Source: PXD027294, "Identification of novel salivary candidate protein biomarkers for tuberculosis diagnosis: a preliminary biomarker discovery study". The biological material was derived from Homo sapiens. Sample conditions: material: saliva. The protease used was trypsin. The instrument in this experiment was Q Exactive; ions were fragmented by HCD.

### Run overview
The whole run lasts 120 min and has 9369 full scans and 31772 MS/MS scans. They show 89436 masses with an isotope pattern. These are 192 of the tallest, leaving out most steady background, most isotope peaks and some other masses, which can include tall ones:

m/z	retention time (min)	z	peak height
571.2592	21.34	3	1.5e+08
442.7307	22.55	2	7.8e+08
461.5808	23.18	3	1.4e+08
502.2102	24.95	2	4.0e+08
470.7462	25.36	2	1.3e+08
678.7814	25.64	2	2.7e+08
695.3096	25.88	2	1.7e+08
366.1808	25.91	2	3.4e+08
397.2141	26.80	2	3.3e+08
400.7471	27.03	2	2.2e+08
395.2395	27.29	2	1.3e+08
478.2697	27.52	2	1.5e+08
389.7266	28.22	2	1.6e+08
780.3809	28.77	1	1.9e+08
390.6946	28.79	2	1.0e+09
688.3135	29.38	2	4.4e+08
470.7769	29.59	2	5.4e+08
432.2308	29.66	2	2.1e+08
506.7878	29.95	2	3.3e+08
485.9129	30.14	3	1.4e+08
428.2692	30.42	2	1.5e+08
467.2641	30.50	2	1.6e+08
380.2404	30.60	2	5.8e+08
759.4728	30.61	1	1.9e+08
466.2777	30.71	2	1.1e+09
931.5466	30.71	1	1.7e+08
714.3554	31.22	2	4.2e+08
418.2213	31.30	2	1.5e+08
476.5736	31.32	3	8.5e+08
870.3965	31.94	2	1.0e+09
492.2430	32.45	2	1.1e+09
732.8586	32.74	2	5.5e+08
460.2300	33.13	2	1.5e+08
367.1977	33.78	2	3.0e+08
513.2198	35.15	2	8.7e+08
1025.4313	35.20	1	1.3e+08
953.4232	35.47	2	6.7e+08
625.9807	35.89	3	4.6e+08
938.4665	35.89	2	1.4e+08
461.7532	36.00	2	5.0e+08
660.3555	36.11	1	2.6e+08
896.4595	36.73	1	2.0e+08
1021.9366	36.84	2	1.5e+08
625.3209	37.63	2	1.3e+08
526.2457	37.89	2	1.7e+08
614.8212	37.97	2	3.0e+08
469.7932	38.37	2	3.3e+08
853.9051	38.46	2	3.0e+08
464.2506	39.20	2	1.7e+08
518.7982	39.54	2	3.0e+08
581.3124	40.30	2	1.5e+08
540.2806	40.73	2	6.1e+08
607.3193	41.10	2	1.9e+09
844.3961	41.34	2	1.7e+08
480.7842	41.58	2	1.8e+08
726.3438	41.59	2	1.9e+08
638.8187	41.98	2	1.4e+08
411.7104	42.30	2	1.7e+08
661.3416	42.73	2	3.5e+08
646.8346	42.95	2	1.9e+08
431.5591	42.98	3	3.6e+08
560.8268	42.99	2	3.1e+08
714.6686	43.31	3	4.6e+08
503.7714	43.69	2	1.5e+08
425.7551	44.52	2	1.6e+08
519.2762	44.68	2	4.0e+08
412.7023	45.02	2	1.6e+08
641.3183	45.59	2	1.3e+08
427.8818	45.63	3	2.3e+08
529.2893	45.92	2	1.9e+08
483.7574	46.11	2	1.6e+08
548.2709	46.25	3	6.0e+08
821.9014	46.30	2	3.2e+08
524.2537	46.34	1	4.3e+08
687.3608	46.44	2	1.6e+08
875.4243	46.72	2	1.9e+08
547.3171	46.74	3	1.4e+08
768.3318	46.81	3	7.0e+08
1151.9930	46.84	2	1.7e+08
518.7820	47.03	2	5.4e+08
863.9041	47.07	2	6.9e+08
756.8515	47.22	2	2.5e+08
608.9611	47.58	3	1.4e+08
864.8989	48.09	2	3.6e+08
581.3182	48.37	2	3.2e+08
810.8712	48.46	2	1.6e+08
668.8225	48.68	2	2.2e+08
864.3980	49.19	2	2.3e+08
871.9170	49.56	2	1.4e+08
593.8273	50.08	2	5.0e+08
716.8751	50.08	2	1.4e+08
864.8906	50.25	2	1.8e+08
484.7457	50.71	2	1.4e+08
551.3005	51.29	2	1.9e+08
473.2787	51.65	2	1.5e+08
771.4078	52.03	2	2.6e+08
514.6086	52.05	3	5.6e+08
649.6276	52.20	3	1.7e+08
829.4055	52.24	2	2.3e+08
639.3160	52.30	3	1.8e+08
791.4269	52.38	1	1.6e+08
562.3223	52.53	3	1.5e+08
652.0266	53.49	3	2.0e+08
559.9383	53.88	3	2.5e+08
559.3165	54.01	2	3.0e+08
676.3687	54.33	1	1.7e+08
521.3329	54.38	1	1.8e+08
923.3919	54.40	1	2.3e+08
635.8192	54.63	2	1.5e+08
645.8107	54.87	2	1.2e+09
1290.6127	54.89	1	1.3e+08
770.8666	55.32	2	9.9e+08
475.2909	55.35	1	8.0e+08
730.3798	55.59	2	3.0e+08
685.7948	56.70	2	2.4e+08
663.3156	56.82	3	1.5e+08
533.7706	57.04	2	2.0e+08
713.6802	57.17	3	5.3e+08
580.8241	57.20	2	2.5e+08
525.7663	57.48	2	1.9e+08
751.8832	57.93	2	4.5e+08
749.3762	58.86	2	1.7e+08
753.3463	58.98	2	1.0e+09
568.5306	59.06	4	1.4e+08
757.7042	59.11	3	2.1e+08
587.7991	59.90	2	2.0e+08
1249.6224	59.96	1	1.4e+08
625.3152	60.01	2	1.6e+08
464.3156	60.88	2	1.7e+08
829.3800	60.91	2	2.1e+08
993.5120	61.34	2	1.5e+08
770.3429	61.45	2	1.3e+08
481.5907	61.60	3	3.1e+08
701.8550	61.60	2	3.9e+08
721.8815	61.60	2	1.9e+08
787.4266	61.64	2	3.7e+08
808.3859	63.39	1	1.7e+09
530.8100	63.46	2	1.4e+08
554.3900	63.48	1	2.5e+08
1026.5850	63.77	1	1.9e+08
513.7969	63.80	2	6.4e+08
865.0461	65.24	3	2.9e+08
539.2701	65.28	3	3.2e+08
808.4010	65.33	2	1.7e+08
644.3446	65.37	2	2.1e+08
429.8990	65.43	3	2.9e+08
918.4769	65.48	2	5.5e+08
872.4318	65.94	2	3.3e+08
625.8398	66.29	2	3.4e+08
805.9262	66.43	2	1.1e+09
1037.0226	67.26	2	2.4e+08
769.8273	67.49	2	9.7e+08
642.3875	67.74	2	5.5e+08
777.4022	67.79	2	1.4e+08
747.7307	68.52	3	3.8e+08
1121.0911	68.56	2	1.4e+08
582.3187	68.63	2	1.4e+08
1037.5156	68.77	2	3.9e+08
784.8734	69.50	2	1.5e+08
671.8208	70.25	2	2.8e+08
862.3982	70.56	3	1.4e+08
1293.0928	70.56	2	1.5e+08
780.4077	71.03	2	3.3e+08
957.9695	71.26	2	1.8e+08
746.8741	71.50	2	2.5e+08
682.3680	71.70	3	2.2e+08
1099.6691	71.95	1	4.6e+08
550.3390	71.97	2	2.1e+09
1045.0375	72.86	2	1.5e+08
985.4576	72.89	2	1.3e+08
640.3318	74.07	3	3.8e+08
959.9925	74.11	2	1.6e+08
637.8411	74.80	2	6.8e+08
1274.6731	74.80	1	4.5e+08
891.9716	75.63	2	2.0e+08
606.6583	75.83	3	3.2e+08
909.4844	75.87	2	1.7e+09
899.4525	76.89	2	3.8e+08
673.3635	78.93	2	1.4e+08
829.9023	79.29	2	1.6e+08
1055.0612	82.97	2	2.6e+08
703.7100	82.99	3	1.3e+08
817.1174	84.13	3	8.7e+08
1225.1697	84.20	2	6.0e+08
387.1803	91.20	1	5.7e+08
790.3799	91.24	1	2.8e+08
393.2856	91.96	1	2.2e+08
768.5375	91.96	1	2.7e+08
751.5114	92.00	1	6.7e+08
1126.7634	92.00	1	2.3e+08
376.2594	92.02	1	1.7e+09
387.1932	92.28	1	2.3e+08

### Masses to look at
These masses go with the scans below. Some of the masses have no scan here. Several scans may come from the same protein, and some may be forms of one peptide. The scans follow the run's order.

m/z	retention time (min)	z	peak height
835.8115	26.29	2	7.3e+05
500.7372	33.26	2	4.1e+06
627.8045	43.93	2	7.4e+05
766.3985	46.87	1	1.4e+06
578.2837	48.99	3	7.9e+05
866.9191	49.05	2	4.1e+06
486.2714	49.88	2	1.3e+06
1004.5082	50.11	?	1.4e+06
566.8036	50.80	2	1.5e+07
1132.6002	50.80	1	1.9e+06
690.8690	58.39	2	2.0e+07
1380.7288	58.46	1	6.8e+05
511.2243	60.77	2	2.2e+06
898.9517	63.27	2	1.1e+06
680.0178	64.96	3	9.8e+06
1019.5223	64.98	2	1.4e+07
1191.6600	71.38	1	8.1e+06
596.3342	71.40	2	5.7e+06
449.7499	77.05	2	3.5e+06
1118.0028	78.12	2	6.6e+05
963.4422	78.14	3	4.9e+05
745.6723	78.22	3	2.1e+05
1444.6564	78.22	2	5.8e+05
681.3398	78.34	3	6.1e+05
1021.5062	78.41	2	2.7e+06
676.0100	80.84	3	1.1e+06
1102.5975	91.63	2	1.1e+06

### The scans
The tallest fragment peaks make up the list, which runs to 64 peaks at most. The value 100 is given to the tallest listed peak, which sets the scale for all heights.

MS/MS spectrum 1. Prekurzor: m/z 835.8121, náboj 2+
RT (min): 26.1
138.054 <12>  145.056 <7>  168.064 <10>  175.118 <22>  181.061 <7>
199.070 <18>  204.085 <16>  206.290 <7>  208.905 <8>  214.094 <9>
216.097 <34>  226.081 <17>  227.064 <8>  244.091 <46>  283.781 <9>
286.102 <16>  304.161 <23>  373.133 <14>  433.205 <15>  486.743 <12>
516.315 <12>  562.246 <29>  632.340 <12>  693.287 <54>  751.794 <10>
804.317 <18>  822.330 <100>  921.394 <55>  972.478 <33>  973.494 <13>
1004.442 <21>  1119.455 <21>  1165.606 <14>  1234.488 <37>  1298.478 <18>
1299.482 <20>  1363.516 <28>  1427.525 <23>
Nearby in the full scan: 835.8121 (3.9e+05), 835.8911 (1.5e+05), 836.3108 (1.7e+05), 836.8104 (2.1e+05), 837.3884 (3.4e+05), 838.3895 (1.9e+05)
Interpretation: NEEDDM[Oxidation]VEMEEER 99%
Peak assignments:
175.118  y1
216.097  a2
226.081  b2-18
227.064  b2-17
244.091  b2
304.161  y2
373.133  b3
433.205  y3
562.246  y4
693.287  y5
804.317  y6-18
822.330  y6
921.394  y7
1119.455  y9-64
1234.488  y10-64
1298.478  y10
1299.482  y10+i
1427.525  y11

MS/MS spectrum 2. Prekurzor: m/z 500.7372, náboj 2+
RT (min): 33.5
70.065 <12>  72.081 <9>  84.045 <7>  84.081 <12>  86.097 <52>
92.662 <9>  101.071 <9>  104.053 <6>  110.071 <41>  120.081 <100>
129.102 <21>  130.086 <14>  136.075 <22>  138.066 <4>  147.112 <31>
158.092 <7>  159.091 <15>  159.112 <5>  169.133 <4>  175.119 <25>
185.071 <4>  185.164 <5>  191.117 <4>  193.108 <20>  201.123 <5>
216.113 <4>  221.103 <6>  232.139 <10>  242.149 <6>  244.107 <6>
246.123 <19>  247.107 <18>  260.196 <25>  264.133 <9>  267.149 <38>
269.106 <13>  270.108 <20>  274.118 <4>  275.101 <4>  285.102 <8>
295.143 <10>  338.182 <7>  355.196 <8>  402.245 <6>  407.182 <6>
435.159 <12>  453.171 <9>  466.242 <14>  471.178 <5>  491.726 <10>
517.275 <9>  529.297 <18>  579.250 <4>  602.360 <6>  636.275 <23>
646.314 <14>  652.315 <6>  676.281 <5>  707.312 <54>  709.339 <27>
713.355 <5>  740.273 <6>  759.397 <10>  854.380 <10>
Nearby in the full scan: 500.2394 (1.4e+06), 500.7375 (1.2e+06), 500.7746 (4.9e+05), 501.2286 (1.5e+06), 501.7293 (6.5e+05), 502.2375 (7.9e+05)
Interpretation: QYGWQYR 90%
Peak assignments:
84.045  immonium Q-17
101.071  a1
136.075  immonium Y
158.092  y1-17
159.091  immonium W
175.119  y1
264.133  a2
274.118  b2-18
275.101  b2-17
338.182  y2
466.242  y3
491.726  prec-18^2
652.315  y4
709.339  y5

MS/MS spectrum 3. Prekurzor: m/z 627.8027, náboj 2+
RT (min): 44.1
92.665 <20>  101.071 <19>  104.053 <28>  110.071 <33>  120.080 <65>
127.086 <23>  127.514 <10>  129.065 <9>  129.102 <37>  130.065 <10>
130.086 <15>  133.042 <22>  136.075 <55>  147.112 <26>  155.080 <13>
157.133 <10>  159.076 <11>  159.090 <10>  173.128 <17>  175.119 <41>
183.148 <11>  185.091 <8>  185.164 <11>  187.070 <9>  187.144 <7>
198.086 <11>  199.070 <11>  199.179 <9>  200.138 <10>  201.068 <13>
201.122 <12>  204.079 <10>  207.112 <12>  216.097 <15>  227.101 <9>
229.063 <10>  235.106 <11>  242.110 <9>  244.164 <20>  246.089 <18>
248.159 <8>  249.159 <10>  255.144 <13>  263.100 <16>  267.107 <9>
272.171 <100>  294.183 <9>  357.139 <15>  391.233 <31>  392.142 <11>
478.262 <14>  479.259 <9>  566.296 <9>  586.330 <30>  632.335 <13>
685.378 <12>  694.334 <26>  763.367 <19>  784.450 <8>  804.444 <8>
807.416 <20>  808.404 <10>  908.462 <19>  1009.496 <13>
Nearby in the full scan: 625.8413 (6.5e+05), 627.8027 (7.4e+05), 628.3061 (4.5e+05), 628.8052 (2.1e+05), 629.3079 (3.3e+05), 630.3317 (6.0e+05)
Interpretation: MNTTLSESPFK 99%
Peak assignments:
104.053  immonium M
120.080  immonium F
129.102  y1-18
130.086  y1-17
147.112  y1
229.063  b2-17
246.089  b2
294.183  y2
391.233  y3
478.262  y4
694.334  y6
807.416  y7
908.462  y8
1009.496  y9

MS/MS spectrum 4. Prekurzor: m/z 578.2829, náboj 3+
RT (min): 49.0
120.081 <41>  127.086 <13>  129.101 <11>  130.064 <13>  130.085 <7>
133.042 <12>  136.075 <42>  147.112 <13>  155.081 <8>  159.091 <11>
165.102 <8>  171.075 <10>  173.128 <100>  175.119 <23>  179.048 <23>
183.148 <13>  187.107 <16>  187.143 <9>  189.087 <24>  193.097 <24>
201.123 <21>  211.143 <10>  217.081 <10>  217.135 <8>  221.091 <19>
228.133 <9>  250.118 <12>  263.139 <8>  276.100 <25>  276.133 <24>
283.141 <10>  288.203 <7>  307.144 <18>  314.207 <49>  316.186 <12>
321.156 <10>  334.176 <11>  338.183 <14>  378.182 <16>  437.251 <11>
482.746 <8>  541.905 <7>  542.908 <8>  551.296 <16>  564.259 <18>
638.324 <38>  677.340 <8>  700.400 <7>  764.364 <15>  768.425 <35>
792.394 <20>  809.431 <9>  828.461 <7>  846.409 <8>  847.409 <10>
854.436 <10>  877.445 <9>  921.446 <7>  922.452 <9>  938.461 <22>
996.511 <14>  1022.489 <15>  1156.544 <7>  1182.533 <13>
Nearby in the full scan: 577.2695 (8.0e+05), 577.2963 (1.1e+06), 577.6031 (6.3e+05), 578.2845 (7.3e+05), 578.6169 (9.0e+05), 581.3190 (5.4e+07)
Interpretation: SIGYLC[Carbamidomethyl]TEK[Carbamyl]SNVYR 90%
Peak assignments:
133.042  immonium C(cam)
136.075  immonium Y
173.128  a2
175.119  y1
201.123  b2
321.156  y2-17
334.176  int. IGY
338.183  y2
437.251  y3
551.296  y4
638.324  y5
792.394  y6-17
809.431  y6
921.446  y7-17
938.461  y7
1022.489  y8-17
1182.533  b10

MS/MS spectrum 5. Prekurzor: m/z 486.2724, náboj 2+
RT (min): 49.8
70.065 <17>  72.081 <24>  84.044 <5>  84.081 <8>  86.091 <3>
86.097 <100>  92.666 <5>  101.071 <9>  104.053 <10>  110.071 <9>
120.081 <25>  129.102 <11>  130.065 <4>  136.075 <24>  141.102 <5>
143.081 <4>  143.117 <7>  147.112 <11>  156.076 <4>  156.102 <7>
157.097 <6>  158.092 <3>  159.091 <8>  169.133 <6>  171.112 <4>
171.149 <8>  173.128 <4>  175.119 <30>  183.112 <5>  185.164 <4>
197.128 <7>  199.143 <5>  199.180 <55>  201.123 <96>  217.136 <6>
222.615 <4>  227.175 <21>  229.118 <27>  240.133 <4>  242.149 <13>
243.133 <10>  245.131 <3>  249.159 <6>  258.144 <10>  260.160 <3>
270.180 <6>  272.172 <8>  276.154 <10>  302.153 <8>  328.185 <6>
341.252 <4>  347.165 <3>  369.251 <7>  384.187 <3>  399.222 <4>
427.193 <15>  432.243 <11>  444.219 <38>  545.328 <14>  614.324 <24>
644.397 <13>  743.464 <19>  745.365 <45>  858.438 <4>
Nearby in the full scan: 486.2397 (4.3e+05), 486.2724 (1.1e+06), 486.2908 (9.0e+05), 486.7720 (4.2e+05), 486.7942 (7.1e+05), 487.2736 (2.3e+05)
Interpretation: LLMGIPGDR 99%
Peak assignments:
70.065  immonium P
86.097  immonium L/I
104.053  immonium M
143.117  int. GI-28
158.092  y1-17
171.112  int. GI
175.119  y1
199.180  a2
217.136  int. LM-28
222.615  y4^2
227.175  b2
245.131  int. LM
302.153  int. LMG
347.165  y3
427.193  y4-17
444.219  y4
614.324  y6
745.365  y7

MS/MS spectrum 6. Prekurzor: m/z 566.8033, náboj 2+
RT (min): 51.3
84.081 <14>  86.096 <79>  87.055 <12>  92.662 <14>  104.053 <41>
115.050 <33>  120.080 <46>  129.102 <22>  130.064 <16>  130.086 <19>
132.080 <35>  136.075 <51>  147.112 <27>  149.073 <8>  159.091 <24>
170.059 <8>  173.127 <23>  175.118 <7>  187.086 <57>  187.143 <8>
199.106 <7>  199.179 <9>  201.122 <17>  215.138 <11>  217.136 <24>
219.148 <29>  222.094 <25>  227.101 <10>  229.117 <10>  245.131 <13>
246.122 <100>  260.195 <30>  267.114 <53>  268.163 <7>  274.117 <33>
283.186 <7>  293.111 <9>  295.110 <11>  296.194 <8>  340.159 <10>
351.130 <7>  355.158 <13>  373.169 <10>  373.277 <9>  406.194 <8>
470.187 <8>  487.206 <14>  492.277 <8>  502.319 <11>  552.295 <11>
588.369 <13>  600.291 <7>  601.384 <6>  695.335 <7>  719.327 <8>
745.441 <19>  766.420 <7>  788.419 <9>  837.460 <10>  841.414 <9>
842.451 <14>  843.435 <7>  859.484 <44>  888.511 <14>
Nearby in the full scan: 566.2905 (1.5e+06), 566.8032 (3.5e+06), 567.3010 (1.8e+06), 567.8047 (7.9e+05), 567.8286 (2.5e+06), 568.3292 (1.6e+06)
Interpretation: SWNGSVEILK 99%
Peak assignments:
84.081  immonium K-17
86.096  immonium L/I
87.055  immonium N
129.102  y1-18
130.086  y1-17
147.112  y1
159.091  immonium W
246.122  a2
260.195  y2
274.117  b2
373.169  int. GSVE
373.277  y3
502.319  y4
601.384  y5
745.441  y7
842.451  y8-17
859.484  y8

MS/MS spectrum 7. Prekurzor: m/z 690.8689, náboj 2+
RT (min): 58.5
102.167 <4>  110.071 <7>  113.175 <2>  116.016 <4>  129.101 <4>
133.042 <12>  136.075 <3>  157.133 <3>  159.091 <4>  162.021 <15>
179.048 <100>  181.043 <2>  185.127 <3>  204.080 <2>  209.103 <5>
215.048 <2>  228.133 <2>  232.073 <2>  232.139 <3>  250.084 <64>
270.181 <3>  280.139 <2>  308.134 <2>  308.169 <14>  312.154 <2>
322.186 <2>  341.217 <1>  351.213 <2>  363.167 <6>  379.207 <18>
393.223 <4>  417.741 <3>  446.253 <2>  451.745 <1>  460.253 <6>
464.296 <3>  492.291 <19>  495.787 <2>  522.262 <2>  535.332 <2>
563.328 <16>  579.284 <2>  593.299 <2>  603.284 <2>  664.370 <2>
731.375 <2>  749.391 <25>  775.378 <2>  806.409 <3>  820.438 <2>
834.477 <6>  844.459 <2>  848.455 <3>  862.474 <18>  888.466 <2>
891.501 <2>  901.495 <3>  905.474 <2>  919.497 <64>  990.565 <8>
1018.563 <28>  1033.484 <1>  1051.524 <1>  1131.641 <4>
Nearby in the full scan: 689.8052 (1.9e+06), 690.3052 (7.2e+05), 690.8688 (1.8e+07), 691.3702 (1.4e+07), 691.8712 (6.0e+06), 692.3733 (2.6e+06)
Interpretation: VAHALAEGLGVIAC[Carbamidomethyl] 99%
Peak assignments:
110.071  immonium H
133.042  immonium C(cam)
157.133  int. AL-28
179.048  y1
185.127  int. AL
209.103  int. AH
228.133  int. GLG
232.073  y2-18
250.084  y2
270.181  int. LGV
280.139  int. AHA
308.169  b3
322.186  int. HAL
341.217  int. GVIA
351.213  a4
363.167  y3
379.207  b4
393.223  int. AHAL
460.253  b10^2
464.296  a5
492.291  b5
535.332  a6
563.328  b6
731.375  b8-18
749.391  b8
834.477  a9
844.459  b9-18
862.474  b9
891.501  a10
919.497  b10
990.565  a11
1018.563  b11
1131.641  b12

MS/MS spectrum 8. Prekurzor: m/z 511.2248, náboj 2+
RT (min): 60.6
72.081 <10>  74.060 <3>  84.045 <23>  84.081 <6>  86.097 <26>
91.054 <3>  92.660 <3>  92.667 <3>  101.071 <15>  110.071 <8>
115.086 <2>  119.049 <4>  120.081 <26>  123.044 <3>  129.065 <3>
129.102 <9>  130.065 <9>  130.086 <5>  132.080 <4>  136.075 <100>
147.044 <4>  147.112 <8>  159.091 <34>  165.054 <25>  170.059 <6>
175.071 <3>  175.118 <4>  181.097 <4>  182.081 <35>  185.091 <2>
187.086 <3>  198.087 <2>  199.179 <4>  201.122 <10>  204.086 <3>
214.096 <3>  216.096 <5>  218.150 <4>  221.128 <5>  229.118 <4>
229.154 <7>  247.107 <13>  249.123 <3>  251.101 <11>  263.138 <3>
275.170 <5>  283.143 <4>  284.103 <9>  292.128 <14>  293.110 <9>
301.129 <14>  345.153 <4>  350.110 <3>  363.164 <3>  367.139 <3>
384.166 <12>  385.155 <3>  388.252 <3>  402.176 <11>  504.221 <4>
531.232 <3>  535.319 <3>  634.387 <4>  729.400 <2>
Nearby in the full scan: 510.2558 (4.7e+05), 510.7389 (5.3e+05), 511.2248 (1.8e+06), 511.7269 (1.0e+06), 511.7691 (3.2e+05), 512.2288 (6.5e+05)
Interpretation: WNTFYQY 75%; or something unlisted 25%
Peak assignments:
74.060  immonium T
84.045  immonium Q-17
101.071  immonium Q
120.081  immonium F
136.075  immonium Y
159.091  immonium W
182.081  y1
198.087  int. NT-18
216.096  int. NT
221.128  int. TF-28
249.123  int. TF
284.103  b2-17
292.128  y2-18
293.110  y2-17
301.129  b2
345.153  int. NTF-18
363.164  int. NTF
384.166  b3-18
385.155  b3-17
402.176  b3
531.232  b4-18

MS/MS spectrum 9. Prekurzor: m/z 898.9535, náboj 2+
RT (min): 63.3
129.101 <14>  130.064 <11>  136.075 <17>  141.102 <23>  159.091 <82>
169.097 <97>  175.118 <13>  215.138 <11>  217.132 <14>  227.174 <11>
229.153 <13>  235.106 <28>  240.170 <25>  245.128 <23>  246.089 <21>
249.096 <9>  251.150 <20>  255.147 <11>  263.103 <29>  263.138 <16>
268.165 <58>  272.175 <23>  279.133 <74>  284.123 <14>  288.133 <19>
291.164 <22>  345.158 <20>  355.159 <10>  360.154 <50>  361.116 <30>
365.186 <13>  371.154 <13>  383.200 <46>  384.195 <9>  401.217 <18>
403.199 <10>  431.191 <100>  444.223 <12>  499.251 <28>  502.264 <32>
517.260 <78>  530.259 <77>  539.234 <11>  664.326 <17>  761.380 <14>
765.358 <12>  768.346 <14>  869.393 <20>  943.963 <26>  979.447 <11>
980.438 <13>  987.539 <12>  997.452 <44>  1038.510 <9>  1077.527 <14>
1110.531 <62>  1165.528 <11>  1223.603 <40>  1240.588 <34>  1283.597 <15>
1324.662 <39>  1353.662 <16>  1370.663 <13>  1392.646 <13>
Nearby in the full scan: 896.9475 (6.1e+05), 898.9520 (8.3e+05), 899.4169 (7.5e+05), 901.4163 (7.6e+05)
Interpretation: ITWLYDNTTGK[Carbamyl]QWK 30%; or ITWLYDNTTGKQWK[Carbamyl] 5%; or something unlisted 65%
Peak assignments, assuming the first:
129.101  y1-18
136.075  immonium Y
159.091  immonium W
215.138  b2
401.217  b3
444.223  y3-17
1283.597  y10

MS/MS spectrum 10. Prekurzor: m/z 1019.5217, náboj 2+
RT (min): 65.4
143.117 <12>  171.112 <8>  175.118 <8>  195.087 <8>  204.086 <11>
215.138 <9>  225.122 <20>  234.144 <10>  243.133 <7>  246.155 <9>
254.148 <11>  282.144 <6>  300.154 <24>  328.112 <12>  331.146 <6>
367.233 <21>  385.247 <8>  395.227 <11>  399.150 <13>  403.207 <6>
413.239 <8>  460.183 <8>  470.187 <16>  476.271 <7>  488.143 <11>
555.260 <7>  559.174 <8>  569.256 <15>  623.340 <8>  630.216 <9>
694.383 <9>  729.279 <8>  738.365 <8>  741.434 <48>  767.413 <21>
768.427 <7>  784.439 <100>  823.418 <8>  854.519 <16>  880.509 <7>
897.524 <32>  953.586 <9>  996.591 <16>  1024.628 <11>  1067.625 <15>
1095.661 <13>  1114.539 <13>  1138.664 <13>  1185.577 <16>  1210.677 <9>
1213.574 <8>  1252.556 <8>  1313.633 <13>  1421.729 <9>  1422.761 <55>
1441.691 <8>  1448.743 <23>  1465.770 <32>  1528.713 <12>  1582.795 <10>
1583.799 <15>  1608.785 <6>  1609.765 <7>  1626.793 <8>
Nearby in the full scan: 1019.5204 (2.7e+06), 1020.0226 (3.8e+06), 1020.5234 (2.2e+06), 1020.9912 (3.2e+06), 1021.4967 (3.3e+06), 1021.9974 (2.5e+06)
Interpretation: ELGIC[Carbamidomethyl]PDDAAVIPIK[Carbamyl]NNR 90%
Peak assignments:
143.117  int. LG-28
171.112  int. LG
175.118  y1
215.138  a2
225.122  b2-18
243.133  b2
282.144  b3-18
300.154  b3
328.112  int. PDD
395.227  b4-18
399.150  int. PDDA
403.207  y3
413.239  b4
470.187  int. PDDAA
488.143  int. C[Carbamidomethyl]PDD
555.260  b5-18
569.256  int. PDDAAV
767.413  y6-17
784.439  y6
897.524  y7
996.591  y8
1067.625  y9
1138.664  y10
1448.743  y13-17
1465.770  y13
1608.785  y14-17

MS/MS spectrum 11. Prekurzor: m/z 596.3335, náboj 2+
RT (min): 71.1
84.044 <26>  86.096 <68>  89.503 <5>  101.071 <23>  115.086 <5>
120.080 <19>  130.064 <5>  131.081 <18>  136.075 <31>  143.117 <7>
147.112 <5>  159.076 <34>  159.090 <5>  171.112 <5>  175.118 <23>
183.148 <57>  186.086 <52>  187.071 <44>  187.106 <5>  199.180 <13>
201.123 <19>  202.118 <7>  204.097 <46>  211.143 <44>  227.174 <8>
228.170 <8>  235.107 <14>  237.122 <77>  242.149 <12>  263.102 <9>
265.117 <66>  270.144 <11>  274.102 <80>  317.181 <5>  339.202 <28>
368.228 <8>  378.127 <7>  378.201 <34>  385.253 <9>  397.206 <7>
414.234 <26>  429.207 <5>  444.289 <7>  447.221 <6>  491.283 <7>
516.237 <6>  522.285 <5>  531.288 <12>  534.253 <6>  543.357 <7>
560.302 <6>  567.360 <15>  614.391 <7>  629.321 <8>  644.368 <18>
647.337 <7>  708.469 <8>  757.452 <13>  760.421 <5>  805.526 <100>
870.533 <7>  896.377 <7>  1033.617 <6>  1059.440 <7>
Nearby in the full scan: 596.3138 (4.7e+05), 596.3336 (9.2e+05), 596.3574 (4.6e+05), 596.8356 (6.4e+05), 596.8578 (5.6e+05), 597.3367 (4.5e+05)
Interpretation: TYLISSIPLQG 99%
Peak assignments:
84.044  immonium Q-17
86.096  immonium L/I
101.071  immonium Q
136.075  immonium Y
186.086  y2-18
187.071  y2-17
204.097  y2
237.122  a2
265.117  b2
317.181  y3
339.202  int. PLQ
378.201  b3
397.206  y4-17
414.234  y4
491.283  b4
560.302  b5-18
647.337  b6-18
760.421  b7-18

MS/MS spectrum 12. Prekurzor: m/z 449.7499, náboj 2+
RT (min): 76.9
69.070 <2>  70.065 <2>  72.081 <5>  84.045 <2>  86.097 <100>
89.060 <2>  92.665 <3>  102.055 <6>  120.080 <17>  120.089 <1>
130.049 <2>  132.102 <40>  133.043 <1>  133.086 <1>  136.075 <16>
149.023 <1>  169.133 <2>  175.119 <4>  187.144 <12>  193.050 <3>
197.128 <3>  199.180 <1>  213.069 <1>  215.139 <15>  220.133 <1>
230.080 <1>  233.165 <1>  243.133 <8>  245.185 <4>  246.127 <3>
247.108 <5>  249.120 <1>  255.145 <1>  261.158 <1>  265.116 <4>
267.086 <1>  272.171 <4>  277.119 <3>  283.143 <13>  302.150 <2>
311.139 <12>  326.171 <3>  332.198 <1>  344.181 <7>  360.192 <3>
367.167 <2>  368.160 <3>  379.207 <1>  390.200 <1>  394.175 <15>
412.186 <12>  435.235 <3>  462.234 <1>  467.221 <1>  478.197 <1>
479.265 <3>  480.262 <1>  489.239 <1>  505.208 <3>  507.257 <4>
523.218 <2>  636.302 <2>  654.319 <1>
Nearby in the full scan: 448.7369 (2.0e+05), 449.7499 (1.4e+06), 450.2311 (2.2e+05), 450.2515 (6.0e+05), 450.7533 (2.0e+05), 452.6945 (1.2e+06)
Interpretation: FYTIEIL 80%; or something unlisted 20%
Peak assignments:
84.045  immonium E-18
86.097  immonium L/I
102.055  immonium E
120.080  immonium F
132.102  y1
136.075  immonium Y
187.144  int. TI-28
197.128  int. TI-18
215.139  int. TI
243.133  int. IE
245.185  y2
247.108  int. YT-18
265.116  int. YT
283.143  a2
311.139  b2
326.171  int. TIE-18
344.181  int. TIE
394.175  b3-18
412.186  b3
507.257  b4-18
636.302  b5-18
654.319  b5

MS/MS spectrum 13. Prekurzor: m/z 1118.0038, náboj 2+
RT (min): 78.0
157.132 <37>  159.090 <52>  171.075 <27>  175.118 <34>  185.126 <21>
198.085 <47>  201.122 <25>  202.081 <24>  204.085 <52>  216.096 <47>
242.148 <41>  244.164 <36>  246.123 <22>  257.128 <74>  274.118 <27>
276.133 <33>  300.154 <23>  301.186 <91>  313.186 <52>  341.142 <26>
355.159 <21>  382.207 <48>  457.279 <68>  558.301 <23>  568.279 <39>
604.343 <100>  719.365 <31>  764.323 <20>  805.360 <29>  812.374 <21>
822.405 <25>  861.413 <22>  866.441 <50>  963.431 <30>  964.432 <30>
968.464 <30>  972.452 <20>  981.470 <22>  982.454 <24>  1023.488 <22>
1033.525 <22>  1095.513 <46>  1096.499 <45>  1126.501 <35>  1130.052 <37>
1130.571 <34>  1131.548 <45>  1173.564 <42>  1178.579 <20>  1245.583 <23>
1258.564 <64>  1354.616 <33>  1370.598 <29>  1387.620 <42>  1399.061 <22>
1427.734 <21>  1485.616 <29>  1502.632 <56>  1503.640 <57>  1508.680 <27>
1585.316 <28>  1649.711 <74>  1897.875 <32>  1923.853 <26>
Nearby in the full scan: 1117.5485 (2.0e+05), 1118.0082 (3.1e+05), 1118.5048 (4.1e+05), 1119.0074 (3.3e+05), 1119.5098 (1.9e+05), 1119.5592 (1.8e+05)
Interpretation: AIQSWFDEYNDFDFGVGPK 99%
Peak assignments:
157.132  a2
159.090  immonium W
185.126  b2
198.085  int. QS-18
216.096  int. QS
242.148  int. IQ
244.164  y2
246.123  int. SW-28
274.118  int. SW
301.186  y3
313.186  b3
382.207  b4-18
457.279  y5
568.279  b5-18
604.343  y6
719.365  y7
866.441  y8
964.432  y9-17
981.470  y9
1095.513  y10
1258.564  y11
1370.598  y12-17
1387.620  y12
1485.616  y13-17
1502.632  y13
1503.640  y13+i
1649.711  y14

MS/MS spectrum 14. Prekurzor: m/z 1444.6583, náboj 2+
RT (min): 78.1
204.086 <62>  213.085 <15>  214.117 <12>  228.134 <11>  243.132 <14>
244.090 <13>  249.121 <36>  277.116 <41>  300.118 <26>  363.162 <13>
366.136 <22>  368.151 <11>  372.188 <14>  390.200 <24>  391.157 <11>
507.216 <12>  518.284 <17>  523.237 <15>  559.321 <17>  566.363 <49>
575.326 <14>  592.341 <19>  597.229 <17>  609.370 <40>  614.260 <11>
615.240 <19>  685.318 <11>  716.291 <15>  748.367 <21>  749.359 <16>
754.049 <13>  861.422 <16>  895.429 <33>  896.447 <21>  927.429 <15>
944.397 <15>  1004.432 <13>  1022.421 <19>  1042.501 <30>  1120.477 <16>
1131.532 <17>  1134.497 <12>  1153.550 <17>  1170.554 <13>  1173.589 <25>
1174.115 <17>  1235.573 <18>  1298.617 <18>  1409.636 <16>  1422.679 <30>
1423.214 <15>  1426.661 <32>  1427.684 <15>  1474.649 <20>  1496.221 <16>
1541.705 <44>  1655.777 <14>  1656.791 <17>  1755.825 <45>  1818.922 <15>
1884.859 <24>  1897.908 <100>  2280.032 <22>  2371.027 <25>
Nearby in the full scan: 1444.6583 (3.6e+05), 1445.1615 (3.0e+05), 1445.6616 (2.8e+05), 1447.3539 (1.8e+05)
Interpretation: EFLEPDSWETLDQQQFFTEEELK 99%
Peak assignments:
249.121  a2
277.116  b2
300.118  int. PDS
372.188  b3-18
390.200  b3
518.284  y4
615.240  int. PDSWE
748.367  y6
895.429  y7
1004.432  b8
1042.501  y8
1153.550  y9-17
1170.554  y9
1298.617  y10
1409.636  y11-17
1426.661  y11
1541.705  y12
1755.825  y14
1884.859  y15
2371.027  b19

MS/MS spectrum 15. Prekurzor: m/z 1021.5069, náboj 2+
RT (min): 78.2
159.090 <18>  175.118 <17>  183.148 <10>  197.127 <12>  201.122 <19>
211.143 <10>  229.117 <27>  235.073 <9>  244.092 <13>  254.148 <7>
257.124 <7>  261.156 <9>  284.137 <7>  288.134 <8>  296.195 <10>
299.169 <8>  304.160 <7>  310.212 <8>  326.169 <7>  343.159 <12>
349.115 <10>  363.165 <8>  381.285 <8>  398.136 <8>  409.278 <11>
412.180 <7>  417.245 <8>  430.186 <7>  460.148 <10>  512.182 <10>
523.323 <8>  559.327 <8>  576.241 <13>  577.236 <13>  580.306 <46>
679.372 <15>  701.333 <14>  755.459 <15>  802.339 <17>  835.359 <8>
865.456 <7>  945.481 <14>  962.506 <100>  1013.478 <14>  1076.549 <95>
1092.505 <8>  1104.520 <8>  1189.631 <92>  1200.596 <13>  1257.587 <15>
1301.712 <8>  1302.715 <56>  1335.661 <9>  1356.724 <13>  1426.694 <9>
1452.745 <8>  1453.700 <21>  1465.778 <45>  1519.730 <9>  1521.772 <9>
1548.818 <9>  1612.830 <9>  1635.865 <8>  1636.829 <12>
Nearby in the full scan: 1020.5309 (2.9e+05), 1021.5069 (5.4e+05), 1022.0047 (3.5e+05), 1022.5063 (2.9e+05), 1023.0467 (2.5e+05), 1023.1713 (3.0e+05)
Interpretation: VENSM[Oxidation]YIINPWVYLER 99%
Peak assignments:
159.090  immonium W
175.118  y1
201.122  a2
229.117  b2
235.073  int. SM[Oxidation]
244.092  int. EN
284.137  int. PW
304.160  y2
343.159  b3
349.115  int. NSM[Oxidation]
398.136  int. SM[Oxidation]Y
412.180  b4-18
417.245  y3
430.186  b4
512.182  int. NSM[Oxidation]Y
580.306  y4
679.372  y5
835.359  b7-18
865.456  y6
945.481  y7-17
962.506  y7
1076.549  y8
1189.631  y9
1302.715  y10
1465.778  y11
1548.818  y12-64
1612.830  y12

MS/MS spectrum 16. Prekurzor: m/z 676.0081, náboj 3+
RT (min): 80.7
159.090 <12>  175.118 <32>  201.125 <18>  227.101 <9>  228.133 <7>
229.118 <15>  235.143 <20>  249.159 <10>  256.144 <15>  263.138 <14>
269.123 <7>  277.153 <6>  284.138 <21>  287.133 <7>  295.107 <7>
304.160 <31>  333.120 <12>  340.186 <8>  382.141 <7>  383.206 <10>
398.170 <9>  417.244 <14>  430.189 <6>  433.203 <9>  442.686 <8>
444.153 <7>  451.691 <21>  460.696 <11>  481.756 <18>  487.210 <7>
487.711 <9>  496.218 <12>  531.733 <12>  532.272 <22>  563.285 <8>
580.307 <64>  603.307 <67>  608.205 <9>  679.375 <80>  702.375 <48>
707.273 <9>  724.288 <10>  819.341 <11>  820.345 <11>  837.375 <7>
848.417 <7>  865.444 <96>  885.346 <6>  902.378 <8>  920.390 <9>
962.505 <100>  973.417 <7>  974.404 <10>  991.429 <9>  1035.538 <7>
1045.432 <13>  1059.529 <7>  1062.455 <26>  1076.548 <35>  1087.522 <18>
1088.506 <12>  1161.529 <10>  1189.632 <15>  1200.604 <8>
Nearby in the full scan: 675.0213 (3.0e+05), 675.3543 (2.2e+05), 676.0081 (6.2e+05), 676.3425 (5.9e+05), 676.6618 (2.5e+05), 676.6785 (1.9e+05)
Relative to scan 15, the neutral mass is about 16.00 Da lighter. Recurring here: scan 15's y1, y2, y3, y4, y5, y7, y8 and y9.
Interpretation: VENSMYIINPWVYLER 99%
Peak assignments:
159.090  immonium W
175.118  y1
201.125  a2
228.133  int. IN
229.118  b2
235.143  int. VY-28
249.159  int. YI-28
256.144  int. PW-28
263.138  int. VY
277.153  int. YI
284.138  int. PW
287.133  y2-17
295.107  int. MY
304.160  y2
333.120  int. NSM
340.186  y5^2
382.141  int. SMY
383.206  int. PWV
417.244  y3
430.189  b4
481.756  y7^2
563.285  y4-17
580.307  y4
679.375  y5
707.273  b6-17
724.288  b6
820.345  b7-17
837.375  b7
962.505  y7
1059.529  y8-17
1076.548  y8
1189.632  y9

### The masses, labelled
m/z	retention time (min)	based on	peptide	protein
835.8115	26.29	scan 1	NEEDDM[Oxidation]VEMEEER	NUCB2
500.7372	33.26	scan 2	QYGWQYR	LEG1
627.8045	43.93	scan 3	MNTTLSESPFK	PPA1
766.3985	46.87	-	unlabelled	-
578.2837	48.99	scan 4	SIGYLC[Carbamidomethyl]TEK[Carbamyl]SNVYR	LEG1
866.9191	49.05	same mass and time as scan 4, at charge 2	SIGYLC[Carbamidomethyl]TEK[Carbamyl]SNVYR	LEG1
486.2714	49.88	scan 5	LLMGIPGDR	RAD23B
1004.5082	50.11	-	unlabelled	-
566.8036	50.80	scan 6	SWNGSVEILK	TGM3
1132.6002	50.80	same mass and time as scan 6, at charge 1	SWNGSVEILK	TGM3
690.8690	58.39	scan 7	VAHALAEGLGVIAC[Carbamidomethyl]	TPI1
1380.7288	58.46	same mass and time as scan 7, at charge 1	VAHALAEGLGVIAC[Carbamidomethyl]	TPI1
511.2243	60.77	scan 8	WNTFYQY (uncertain)	LEG1, if the peptide is right
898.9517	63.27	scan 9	ITWLYDNTTGK[Carbamyl]QWK (only a guess)	TGM3, if the peptide is right
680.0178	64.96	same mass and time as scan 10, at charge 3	ELGIC[Carbamidomethyl]PDDAAVIPIK[Carbamyl]NNR	PIP
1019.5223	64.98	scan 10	ELGIC[Carbamidomethyl]PDDAAVIPIK[Carbamyl]NNR	PIP
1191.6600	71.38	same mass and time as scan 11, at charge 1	TYLISSIPLQG	PIP
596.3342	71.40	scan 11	TYLISSIPLQG	PIP
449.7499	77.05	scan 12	FYTIEIL (uncertain)	PIP, if the peptide is right
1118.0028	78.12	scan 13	AIQSWFDEYNDFDFGVGPK	CRISP3
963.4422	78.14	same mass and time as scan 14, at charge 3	EFLEPDSWETLDQQQFFTEEELK	NUCB2
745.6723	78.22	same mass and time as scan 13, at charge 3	AIQSWFDEYNDFDFGVGPK	CRISP3
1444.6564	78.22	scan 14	EFLEPDSWETLDQQQFFTEEELK	NUCB2
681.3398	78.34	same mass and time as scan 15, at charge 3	VENSM[Oxidation]YIINPWVYLER	LEG1
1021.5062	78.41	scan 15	VENSM[Oxidation]YIINPWVYLER	LEG1
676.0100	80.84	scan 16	VENSMYIINPWVYLER	LEG1
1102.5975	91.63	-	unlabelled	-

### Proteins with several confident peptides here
- Scans 1 and 14: 2 peptides of Nucleobindin-2 (NUCB2, P80303). These scans cover residues 282-294 and 326-348 of its 420 residues.
- Scans 2, 4, 15 and 16: 3 peptides of Protein LEG1 homolog (LEG1, Q6P5S2). These scans cover residues 45-60, 93-99 and 303-316 of its 330 residues. Scan 8 may belong here too.
- Scans 10 and 11: 2 peptides of Prolactin-inducible protein (PIP, P12273). These scans cover residues 70-80 and 119-136 of its 146 residues. Scan 12 may belong here too.